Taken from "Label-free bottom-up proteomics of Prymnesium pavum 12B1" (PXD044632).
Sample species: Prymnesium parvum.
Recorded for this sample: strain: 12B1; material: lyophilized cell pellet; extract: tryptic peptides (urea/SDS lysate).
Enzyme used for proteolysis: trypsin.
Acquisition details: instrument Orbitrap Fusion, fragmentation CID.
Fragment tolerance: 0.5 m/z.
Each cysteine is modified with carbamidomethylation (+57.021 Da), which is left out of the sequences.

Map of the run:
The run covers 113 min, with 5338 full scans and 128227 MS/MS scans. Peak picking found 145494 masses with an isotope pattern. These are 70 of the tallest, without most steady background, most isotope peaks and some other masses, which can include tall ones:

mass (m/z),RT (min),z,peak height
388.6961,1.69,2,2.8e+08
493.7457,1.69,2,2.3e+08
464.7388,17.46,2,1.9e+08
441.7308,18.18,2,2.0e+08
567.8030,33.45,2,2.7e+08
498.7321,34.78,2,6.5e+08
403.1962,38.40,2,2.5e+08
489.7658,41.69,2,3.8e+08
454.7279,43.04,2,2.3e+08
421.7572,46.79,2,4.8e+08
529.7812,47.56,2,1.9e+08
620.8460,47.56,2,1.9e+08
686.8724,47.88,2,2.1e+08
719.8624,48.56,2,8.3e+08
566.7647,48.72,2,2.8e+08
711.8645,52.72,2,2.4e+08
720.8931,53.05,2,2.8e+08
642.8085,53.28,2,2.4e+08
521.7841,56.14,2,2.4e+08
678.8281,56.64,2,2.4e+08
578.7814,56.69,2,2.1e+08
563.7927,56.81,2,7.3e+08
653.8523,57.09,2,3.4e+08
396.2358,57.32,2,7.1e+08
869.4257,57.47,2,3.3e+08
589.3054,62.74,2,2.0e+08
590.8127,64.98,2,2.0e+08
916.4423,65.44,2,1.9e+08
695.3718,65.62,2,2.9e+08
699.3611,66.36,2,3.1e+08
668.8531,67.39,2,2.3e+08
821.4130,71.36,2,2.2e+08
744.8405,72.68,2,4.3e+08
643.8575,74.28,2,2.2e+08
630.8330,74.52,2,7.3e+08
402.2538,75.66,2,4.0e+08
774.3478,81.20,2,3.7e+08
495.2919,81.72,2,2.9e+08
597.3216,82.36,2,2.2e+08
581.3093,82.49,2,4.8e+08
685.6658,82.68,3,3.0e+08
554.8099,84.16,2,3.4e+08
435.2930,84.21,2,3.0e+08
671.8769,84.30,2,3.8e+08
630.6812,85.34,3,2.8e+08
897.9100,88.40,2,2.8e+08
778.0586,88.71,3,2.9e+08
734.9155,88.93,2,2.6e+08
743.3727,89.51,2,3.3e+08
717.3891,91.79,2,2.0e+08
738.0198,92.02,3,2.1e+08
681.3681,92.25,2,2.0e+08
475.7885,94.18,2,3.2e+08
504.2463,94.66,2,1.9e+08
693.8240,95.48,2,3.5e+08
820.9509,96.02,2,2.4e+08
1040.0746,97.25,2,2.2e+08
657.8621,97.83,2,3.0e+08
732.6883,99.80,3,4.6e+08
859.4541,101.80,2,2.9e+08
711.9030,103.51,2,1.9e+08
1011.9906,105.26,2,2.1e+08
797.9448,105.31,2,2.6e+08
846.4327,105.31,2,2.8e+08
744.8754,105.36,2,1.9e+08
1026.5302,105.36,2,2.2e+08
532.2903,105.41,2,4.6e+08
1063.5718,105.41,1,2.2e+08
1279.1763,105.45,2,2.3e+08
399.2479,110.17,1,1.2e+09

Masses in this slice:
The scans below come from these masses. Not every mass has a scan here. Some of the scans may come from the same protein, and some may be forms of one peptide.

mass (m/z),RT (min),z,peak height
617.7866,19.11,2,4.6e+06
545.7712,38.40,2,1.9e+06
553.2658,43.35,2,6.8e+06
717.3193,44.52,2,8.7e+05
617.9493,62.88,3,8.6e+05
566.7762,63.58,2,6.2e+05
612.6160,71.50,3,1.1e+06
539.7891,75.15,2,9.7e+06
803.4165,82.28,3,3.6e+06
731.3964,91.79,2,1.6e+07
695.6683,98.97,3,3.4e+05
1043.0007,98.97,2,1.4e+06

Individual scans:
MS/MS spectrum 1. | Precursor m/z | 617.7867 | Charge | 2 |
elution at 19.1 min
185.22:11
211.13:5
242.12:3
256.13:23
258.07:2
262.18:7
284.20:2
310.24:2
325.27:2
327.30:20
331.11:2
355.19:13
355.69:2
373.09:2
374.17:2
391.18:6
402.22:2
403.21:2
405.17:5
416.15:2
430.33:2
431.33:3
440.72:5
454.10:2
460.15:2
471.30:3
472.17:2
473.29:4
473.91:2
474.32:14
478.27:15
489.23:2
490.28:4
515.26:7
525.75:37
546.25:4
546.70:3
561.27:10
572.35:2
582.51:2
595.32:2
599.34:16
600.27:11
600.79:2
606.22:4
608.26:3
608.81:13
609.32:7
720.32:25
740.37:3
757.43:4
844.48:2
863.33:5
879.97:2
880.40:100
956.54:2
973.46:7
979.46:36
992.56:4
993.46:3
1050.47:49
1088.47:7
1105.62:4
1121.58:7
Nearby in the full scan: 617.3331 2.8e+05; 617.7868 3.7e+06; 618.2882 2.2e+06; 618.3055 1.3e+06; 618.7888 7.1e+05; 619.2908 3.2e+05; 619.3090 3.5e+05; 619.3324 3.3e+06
Proposed peptide: IAAVCNQSEDK [0.99]
From: UDP-glucose 6-dehydrogenase (AB1Y20_001704, A0AB34K8I3)
Assignments: {"880.40": "y7", "1050.47": "y9", "525.75": "y9^2+", "979.46": "y8", "720.32": "y6", "256.13": "b3", "327.30": "a4", "478.27": "y4", "355.19": "b4", "608.81": "precursor-H2O^2+", "185.22": "b2", "561.27": "y10^2+", "262.18": "y2", "515.26": "b5", "1088.47": "b10", "1121.58": "y10", "973.46": "b9", "391.18": "y3", "863.33": "y7-NH3", "440.72": "y7^2+", "490.28": "y8^2+", "606.22": "y5", "757.43": "b7", "740.37": "b7-NH3"}

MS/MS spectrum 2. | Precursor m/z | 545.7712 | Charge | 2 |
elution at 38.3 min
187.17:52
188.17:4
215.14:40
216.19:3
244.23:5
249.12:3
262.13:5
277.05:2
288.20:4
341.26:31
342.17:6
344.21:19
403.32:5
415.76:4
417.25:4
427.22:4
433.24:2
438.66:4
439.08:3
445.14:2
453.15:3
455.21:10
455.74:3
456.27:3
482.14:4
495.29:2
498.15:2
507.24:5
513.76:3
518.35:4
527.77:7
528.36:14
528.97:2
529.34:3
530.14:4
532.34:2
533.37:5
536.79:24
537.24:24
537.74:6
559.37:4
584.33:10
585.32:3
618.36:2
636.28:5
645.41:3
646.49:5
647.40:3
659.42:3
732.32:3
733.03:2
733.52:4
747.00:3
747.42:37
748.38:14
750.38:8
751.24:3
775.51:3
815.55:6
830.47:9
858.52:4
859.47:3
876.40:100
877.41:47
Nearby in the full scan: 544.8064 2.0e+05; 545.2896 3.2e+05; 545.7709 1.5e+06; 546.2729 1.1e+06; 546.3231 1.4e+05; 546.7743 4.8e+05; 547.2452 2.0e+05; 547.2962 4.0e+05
Proposed peptide: TLEYENPPK [0.99]
From: UDP-glucose 6-dehydrogenase (AB1Y20_001704, A0AB34K8I3)
Assignments: {"876.40": "y7", "187.17": "a2", "877.41": "y7 iso1", "215.14": "b2", "747.42": "y6", "341.26": "y3", "536.79": "precursor-H2O^2+", "344.21": "b3", "748.38": "y6 iso1", "455.21": "y4", "584.33": "y5", "830.47": "b7-NH3", "750.38": "b6", "636.28": "b5", "244.23": "y2", "507.24": "b4", "858.52": "y7-H2O", "751.24": "b6 iso1", "585.32": "y5 iso1", "732.32": "b6-H2O", "618.36": "b5-H2O"}

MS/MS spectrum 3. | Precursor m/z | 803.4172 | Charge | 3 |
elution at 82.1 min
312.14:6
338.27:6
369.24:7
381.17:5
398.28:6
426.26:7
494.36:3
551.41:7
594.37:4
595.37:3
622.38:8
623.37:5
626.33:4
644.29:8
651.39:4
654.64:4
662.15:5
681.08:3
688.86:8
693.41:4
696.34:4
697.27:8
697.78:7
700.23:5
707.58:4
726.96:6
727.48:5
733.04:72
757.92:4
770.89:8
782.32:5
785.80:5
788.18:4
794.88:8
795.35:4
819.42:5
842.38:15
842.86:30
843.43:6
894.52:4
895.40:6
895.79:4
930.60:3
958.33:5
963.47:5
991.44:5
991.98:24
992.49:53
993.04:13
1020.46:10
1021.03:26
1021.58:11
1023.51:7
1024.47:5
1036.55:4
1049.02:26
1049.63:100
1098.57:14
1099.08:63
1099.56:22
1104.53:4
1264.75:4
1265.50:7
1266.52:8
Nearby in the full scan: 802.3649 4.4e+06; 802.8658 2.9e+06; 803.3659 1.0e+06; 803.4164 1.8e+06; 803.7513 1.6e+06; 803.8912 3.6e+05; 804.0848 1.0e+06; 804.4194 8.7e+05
Proposed peptide: VLVGGPTTPQGHAAVQCLANVYR [0.99]
From: UDP-glucose 6-dehydrogenase (AB1Y20_001704, A0AB34K8I3)
Assignments: {"733.04": "y21^3+", "992.49": "y18^2+", "842.86": "y15^2+", "1049.02": "y20^2+", "1098.57": "y21^2+", "1020.46": "y19^2+", "622.38": "y5", "644.29": "b14^2+", "1023.51": "y8", "551.41": "y4", "426.26": "b5", "369.24": "b4", "338.27": "y2", "895.40": "y7", "1024.47": "y8 iso1", "1264.75": "y11"}

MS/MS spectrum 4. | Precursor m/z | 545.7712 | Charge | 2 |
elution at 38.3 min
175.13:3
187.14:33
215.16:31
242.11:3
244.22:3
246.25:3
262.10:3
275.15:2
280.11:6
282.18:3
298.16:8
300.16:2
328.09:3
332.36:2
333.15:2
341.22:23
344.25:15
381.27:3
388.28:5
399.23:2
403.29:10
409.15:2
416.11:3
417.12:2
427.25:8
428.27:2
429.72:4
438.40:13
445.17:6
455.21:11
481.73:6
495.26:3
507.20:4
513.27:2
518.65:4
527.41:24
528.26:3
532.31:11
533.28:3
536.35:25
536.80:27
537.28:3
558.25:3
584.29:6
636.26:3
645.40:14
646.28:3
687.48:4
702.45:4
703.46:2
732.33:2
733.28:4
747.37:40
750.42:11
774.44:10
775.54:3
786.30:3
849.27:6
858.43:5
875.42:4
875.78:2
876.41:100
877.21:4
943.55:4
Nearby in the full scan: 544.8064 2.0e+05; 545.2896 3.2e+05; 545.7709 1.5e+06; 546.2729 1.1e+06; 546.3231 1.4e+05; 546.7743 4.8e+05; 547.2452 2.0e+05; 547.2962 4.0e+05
Same precursor as scan 2 and at about the same time. Recurring here: that scan's b5, b6, y2, y3, y4, y5, y6 and y7.
Proposed peptide: TLEYENPPK [0.99]
From: UDP-glucose 6-dehydrogenase (AB1Y20_001704, A0AB34K8I3)
Assignments: {"876.41": "y7", "747.37": "y6", "187.14": "a2", "215.16": "b2", "536.80": "precursor-H2O^2+", "341.22": "y3", "344.25": "b3", "750.42": "b6", "455.21": "y4", "584.29": "y5", "858.43": "y7-H2O", "507.20": "b4", "733.28": "b6-NH3", "495.26": "y8^2+", "244.22": "y2", "636.26": "b5", "732.33": "b6-H2O"}

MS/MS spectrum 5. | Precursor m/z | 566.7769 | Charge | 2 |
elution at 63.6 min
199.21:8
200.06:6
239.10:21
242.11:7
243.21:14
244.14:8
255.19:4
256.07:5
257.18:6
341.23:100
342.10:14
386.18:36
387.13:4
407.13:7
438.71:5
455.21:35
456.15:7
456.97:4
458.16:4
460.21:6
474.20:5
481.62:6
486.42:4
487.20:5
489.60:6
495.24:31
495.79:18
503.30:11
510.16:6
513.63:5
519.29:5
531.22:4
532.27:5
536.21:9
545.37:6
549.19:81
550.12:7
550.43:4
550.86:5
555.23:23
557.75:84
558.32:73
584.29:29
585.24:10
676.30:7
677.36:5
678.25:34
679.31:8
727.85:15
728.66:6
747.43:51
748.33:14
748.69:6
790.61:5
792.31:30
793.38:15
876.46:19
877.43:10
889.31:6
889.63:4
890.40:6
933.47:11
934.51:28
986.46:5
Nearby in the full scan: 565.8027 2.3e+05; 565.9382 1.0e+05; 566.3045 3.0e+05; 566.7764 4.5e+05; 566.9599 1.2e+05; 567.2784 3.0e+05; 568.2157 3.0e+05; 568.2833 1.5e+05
Against scan 2, the neutral mass is about 42.01 Da heavier. Shared peaks include scan 2's y2, y3, y4, y5, y6 and y7. Shifted by that mass: scan 2's b2 to 257.18, b3 to 386.18, b4 to 549.19, b5 to 678.25, b6 to 792.31.
Proposed peptide: [Acetyl]-TLEYENPPK [0.99]
From: UDP-glucose 6-dehydrogenase (AB1Y20_001704, A0AB34K8I3)
Assignments: {"341.23": "y3", "557.75": "precursor-H2O^2+", "549.19": "b4", "747.43": "y6", "386.18": "b3", "455.21": "y4", "678.25": "b5", "495.24": "y8^2+", "792.31": "b6", "584.29": "y5", "239.10": "b2-H2O", "876.46": "y7", "793.38": "b6 iso1", "748.33": "y6 iso1", "877.43": "y7 iso1", "585.24": "y5 iso1", "679.31": "b5 iso1", "244.14": "y2", "550.12": "b4 iso1", "456.15": "y4 iso1", "889.31": "b7", "257.18": "b2", "986.46": "b8", "438.71": "y7^2+", "387.13": "b3 iso1", "531.22": "b4-H2O"}

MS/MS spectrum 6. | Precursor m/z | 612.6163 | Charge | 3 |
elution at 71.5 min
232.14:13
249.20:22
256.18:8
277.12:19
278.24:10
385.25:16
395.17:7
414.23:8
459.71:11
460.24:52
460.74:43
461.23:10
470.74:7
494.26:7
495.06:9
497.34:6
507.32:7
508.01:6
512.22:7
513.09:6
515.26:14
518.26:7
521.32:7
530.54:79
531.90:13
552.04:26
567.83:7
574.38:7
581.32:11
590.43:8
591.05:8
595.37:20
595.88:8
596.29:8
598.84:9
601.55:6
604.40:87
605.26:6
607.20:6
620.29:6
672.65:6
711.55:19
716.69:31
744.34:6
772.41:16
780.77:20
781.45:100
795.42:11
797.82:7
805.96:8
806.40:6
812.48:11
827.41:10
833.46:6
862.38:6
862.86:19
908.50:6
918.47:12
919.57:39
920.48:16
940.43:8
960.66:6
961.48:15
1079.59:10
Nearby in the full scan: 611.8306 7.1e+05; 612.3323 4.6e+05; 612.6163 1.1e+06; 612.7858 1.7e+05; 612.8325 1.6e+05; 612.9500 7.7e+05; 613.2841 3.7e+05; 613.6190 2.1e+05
Proposed peptide: IYESM[Oxidation]QKPAFMFDGR [0.90]
From: UDP-glucose 6-dehydrogenase (AB1Y20_001704, A0AB34K8I3)
Assignments: {"249.20": "a2", "780.77": "y13^2+", "277.12": "b2", "772.41": "y6", "232.14": "y2", "598.84": "y10^2+", "940.43": "y8", "470.74": "y8^2+", "494.26": "y4", "672.65": "y11^2+", "607.20": "y5-H2O", "497.34": "b8^2+"}

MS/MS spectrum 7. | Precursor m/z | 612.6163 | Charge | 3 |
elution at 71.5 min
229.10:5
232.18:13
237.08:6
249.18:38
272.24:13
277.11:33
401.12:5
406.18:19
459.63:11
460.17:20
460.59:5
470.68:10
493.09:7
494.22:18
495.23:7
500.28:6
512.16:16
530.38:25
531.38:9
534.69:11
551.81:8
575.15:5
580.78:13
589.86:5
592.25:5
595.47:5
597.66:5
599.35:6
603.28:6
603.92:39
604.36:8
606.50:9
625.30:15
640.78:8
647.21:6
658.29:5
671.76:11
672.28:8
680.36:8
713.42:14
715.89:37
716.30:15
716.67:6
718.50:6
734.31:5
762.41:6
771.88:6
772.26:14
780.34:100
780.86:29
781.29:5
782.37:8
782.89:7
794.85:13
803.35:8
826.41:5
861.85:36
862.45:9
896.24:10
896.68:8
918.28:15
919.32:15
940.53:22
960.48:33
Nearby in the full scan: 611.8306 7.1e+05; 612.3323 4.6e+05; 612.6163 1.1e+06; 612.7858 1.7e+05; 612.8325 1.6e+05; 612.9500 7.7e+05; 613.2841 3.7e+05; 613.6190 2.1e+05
Same precursor as scan 6 and at about the same time. Recurring here: that scan's b2, y2, y4, y6, y8, y8^2+ and y13^2+.
Proposed peptide: IYESM[Oxidation]QKPAFMFDGR [0.99]
From: UDP-glucose 6-dehydrogenase (AB1Y20_001704, A0AB34K8I3)
Assignments: {"780.34": "y13^2+", "249.18": "a2", "715.89": "y12^2+", "861.85": "y14^2+", "277.11": "b2", "940.53": "y8", "406.18": "b3", "494.22": "y4", "625.30": "y5", "772.26": "y6", "232.18": "y2", "671.76": "b11^2+", "534.69": "y9^2+", "470.68": "y8^2+", "606.50": "b10^2+", "803.35": "b13^2+", "495.23": "y4 iso1", "493.09": "b4"}

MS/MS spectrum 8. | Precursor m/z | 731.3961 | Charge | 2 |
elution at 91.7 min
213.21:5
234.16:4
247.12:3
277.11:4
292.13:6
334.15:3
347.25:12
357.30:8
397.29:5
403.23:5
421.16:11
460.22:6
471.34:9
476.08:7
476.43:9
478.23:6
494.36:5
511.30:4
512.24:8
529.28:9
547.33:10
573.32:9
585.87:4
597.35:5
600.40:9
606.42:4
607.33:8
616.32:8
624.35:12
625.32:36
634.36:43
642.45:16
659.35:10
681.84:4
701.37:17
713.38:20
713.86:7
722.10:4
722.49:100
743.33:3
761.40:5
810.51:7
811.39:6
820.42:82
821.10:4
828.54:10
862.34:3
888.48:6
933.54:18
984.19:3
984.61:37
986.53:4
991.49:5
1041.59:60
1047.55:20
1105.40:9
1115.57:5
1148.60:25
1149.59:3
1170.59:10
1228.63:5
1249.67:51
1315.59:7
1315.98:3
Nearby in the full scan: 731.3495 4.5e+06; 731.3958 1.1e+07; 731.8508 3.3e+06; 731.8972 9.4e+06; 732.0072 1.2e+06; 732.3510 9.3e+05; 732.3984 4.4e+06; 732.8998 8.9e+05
Proposed peptide: VLTTNLWSAELSK [0.99]
From: UDP-glucose 6-dehydrogenase (AB1Y20_001704, A0AB34K8I3)
Assignments: {"722.49": "precursor-H2O^2+", "820.42": "y7", "1249.67": "y11", "634.36": "y6", "625.32": "y11^2+", "1148.60": "y10", "1047.55": "y9", "933.54": "y8", "642.45": "b6", "347.25": "y3", "624.35": "b6-H2O", "828.54": "b7", "547.33": "y5", "529.28": "b5", "476.43": "y4", "616.32": "y6-H2O or y11-H2O^2+", "512.24": "b5-NH3", "810.51": "b7-H2O", "1315.59": "b12", "213.21": "b2", "397.29": "b4-H2O", "1228.63": "b11", "1115.57": "b10", "681.84": "y12^2+", "511.30": "b5-H2O", "986.53": "b9", "234.16": "y2", "1149.59": "y10 iso1"}

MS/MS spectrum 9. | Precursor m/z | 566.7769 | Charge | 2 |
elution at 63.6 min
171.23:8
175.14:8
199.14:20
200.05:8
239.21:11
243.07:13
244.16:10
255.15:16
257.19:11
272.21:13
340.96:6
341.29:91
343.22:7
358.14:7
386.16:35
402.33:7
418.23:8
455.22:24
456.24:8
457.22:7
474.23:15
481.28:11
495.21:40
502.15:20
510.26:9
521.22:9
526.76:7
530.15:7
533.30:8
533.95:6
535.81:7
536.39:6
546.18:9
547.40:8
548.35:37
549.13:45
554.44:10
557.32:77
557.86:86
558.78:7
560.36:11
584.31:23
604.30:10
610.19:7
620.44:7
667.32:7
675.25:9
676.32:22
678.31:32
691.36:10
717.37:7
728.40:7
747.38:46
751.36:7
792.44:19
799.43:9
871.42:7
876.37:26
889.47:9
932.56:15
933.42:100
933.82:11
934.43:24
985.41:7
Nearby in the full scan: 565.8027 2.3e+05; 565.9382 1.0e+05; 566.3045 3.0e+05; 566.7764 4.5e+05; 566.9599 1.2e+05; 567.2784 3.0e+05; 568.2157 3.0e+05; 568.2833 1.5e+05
The same precursor as scan 5 and at about the same time. The peaks in common include that scan's b7, y2, y3, y4, y5, y6, y7 and y8^2+.
Proposed peptide: [Acetyl]-TLEYENPPK [0.99]
From: UDP-glucose 6-dehydrogenase (AB1Y20_001704, A0AB34K8I3)
Assignments: {"341.29": "y3", "557.86": "precursor-H2O^2+", "747.38": "y6", "549.13": "b4", "495.21": "y8^2+", "386.16": "b3", "678.31": "b5", "876.37": "y7", "455.22": "y4", "584.31": "y5", "792.44": "b6", "257.19": "b2", "239.21": "b2-H2O", "244.16": "y2", "521.22": "a4", "889.47": "b7", "456.24": "y4 iso1", "358.14": "a3", "871.42": "b7-H2O"}

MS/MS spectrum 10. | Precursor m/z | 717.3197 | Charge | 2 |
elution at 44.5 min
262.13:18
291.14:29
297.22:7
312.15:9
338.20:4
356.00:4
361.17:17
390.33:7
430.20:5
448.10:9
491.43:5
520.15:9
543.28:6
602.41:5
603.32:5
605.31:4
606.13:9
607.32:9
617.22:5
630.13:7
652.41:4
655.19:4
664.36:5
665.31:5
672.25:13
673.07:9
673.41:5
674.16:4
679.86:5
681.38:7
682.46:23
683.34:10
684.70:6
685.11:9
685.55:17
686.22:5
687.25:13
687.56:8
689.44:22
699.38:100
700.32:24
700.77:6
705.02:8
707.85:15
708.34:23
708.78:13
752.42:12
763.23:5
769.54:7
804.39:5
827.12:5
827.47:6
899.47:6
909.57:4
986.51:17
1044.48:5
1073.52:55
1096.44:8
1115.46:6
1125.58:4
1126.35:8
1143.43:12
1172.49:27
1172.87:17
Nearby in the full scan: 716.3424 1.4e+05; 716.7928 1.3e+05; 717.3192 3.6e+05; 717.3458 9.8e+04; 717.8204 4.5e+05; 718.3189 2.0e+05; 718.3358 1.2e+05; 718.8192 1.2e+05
Proposed peptide: NM[Oxidation]VSSM[Oxidation]FNTVSGK [0.99]
From: UDP-glucose 6-dehydrogenase (AB1Y20_001704, A0AB34K8I3)
Assignments: {"1073.52": "y10", "291.14": "y3", "1172.49": "y11", "708.34": "precursor-H2O^2+", "262.13": "b2", "986.51": "y9", "361.17": "b3", "752.42": "y7", "1143.43": "b10", "448.10": "b4", "390.33": "y4", "899.47": "y8", "665.31": "b6-NH3", "491.43": "y5", "430.20": "b4-H2O", "664.36": "b6-H2O", "1044.48": "b9", "605.31": "y6", "1125.58": "b10-H2O"}

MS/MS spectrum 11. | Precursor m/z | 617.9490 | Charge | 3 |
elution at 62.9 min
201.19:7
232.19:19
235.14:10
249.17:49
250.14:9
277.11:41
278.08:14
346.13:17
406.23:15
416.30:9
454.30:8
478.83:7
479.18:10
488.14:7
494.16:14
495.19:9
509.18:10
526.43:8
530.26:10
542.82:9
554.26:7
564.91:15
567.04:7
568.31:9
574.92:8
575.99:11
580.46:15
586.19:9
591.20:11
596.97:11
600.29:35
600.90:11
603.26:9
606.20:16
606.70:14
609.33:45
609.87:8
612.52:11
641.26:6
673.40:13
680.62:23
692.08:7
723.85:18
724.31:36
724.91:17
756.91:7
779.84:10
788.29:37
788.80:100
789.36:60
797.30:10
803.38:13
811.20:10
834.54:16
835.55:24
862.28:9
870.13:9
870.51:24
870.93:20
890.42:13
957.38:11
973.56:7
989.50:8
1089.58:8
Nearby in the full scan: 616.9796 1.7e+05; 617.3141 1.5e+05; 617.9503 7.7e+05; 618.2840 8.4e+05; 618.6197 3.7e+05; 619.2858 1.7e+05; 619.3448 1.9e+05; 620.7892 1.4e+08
Relative to scan 6, this peptide measures about 16.00 Da heavier. The peaks in common include that scan's b2, y2 and y4. Shifted by that mass, divided by the ion's charge: that scan's y6 to 788.29, y8^2+ to 479.18, y11^2+ to 680.62, y13^2+ to 788.80.
Proposed peptide: IYESM[Oxidation]QKPAFM[Oxidation]FDGR [0.99]
From: UDP-glucose 6-dehydrogenase (AB1Y20_001704, A0AB34K8I3)
Assignments: {"788.80": "y13^2+", "249.17": "a2", "277.11": "b2", "788.29": "y6", "724.31": "y12^2+", "680.62": "y11^2+", "232.19": "y2", "606.20": "b10^2+", "406.23": "b3", "580.46": "y14^3+", "494.16": "y4", "479.18": "y8^2+", "811.20": "b13^2+", "870.13": "y14^2+", "542.82": "y9^2+", "488.14": "b8-H2O^2+", "641.26": "y5"}

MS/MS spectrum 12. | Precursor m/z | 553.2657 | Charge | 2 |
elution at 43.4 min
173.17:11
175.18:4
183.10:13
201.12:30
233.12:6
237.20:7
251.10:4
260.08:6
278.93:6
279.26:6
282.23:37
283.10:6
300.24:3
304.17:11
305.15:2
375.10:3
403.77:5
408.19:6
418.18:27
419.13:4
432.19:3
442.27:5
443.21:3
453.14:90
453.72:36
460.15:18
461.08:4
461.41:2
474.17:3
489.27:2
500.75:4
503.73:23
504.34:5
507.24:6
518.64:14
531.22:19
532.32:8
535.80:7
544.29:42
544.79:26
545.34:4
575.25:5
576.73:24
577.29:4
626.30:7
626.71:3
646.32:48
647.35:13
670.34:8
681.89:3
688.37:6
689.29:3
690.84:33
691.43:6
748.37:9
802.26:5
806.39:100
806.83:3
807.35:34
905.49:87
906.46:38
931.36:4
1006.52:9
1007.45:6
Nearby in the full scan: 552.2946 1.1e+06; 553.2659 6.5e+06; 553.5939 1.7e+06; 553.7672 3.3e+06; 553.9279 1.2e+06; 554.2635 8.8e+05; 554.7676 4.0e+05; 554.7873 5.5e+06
Proposed peptide: VTVCDLNER [0.99]
From: UDP-glucose 6-dehydrogenase (AB1Y20_001704, A0AB34K8I3)
Assignments: {"806.39": "y6", "453.14": "y7^2+", "905.49": "y7", "646.32": "y5", "544.29": "precursor-H2O^2+", "906.46": "y7 iso1", "282.23": "b3-H2O", "201.12": "b2", "418.18": "y3", "503.73": "y8^2+", "531.22": "y4", "460.15": "b4", "647.35": "y5 iso1", "183.10": "b2-H2O", "304.17": "y2", "173.17": "a2", "1006.52": "y8", "670.34": "b6-H2O", "532.32": "y4 iso1", "1007.45": "y8 iso1", "688.37": "b6", "802.26": "b7", "403.77": "y6^2+", "575.25": "b5", "442.27": "b4-H2O", "931.36": "b8", "461.08": "b4 iso1", "175.18": "y1", "419.13": "y3 iso1", "300.24": "b3", "432.19": "a4", "689.29": "b6 iso1"}

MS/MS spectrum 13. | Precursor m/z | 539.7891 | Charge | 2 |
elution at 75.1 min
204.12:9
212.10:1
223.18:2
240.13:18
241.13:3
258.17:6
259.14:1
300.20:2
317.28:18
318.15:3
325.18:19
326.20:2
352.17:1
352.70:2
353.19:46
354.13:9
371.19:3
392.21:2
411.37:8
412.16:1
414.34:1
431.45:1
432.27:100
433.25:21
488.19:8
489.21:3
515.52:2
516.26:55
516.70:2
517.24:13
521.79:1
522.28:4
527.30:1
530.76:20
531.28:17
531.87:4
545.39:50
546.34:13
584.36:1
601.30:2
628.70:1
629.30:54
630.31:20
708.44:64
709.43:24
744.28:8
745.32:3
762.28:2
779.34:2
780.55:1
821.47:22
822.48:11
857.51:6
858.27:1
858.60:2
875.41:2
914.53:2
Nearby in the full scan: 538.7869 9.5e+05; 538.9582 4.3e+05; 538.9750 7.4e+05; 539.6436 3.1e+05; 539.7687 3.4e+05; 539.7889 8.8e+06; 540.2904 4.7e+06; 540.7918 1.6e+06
Proposed peptide: EQIYLDLGK [0.99]
From: UDP-glucose 6-dehydrogenase (AB1Y20_001704, A0AB34K8I3)
Assignments: {"432.27": "y4", "708.44": "y6", "516.26": "b4-H2O", "629.30": "b5-H2O", "545.39": "y5", "353.19": "b3-H2O", "709.43": "y6 iso1", "821.47": "y7", "433.25": "y4 iso1", "530.76": "precursor-H2O^2+", "317.28": "y3", "240.13": "b2-H2O", "546.34": "y5 iso1", "822.48": "y7 iso1", "204.12": "y2", "411.37": "y7^2+", "744.28": "b6-H2O", "857.51": "b7-H2O", "258.17": "b2", "371.19": "b3", "914.53": "b8-H2O"}

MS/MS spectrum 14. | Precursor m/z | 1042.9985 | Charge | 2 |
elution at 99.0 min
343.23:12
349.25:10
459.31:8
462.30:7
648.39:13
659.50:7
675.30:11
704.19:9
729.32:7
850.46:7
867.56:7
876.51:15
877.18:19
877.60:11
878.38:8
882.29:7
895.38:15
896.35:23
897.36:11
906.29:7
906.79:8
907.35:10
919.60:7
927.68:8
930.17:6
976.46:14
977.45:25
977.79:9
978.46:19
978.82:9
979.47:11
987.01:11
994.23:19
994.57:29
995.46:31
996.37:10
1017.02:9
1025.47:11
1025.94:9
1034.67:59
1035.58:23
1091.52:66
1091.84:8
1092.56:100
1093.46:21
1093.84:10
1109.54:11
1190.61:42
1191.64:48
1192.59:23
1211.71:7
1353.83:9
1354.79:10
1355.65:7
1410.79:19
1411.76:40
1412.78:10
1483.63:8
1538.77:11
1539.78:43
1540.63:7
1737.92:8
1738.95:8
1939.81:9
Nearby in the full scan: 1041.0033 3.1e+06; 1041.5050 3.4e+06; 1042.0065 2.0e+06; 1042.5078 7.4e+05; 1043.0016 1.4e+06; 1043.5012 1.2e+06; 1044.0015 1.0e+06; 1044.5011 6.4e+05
Proposed peptide: ICCLGAGYVGGPTMSVIAMK [0.90]; or ICCLGAGYVGGTPMSVIAMK [0.10]
Two adjacent residues could be the other way round.
From: UDP-glucose 6-dehydrogenase (AB1Y20_001704, A0AB34K8I3)
Assignments (first sequence): {"1091.52": "y11", "1190.61": "y12", "994.57": "b9", "977.45": "y9", "877.18": "b8-H2O", "1410.79": "y14", "895.38": "b8", "976.46": "b9-H2O", "648.39": "y6", "1538.77": "y16", "675.30": "b6", "349.25": "y3", "704.19": "a7", "1353.83": "y13", "906.79": "y18^2+", "462.30": "y4", "867.56": "a8"}

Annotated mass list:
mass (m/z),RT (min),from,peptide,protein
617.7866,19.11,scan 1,IAAVCNQSEDK,UDP-glucose 6-dehydrogenase (A0AB34K8I3)
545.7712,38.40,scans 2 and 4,TLEYENPPK,UDP-glucose 6-dehydrogenase (A0AB34K8I3)
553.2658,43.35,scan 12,VTVCDLNER,UDP-glucose 6-dehydrogenase (A0AB34K8I3)
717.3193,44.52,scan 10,NM[Oxidation]VSSM[Oxidation]FNTVSGK,UDP-glucose 6-dehydrogenase (A0AB34K8I3)
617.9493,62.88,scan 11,IYESM[Oxidation]QKPAFM[Oxidation]FDGR,UDP-glucose 6-dehydrogenase (A0AB34K8I3)
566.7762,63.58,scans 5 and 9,[Acetyl]-TLEYENPPK,UDP-glucose 6-dehydrogenase (A0AB34K8I3)
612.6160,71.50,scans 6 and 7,IYESM[Oxidation]QKPAFMFDGR,UDP-glucose 6-dehydrogenase (A0AB34K8I3)
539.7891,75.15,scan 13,EQIYLDLGK,UDP-glucose 6-dehydrogenase (A0AB34K8I3)
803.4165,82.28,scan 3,VLVGGPTTPQGHAAVQCLANVYR,UDP-glucose 6-dehydrogenase (A0AB34K8I3)
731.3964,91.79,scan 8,VLTTNLWSAELSK,UDP-glucose 6-dehydrogenase (A0AB34K8I3)
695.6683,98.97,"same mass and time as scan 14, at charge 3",ICCLGAGYVGGPTMSVIAMK,UDP-glucose 6-dehydrogenase (A0AB34K8I3)
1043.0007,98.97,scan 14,ICCLGAGYVGGPTMSVIAMK,UDP-glucose 6-dehydrogenase (A0AB34K8I3)

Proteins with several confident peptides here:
- Scans 1, 2, 3, 4, 5, 6, 7, 8, 9, 10, 11, 12, 13 and 14: 9 peptides of UDP-glucose 6-dehydrogenase (AB1Y20_001704, A0AB34K8I3). These scans cover residues 2-30, 36-44, 120-130, 186-208, 216-228, 325-337, 382-390 and 429-443 of its 470 residues.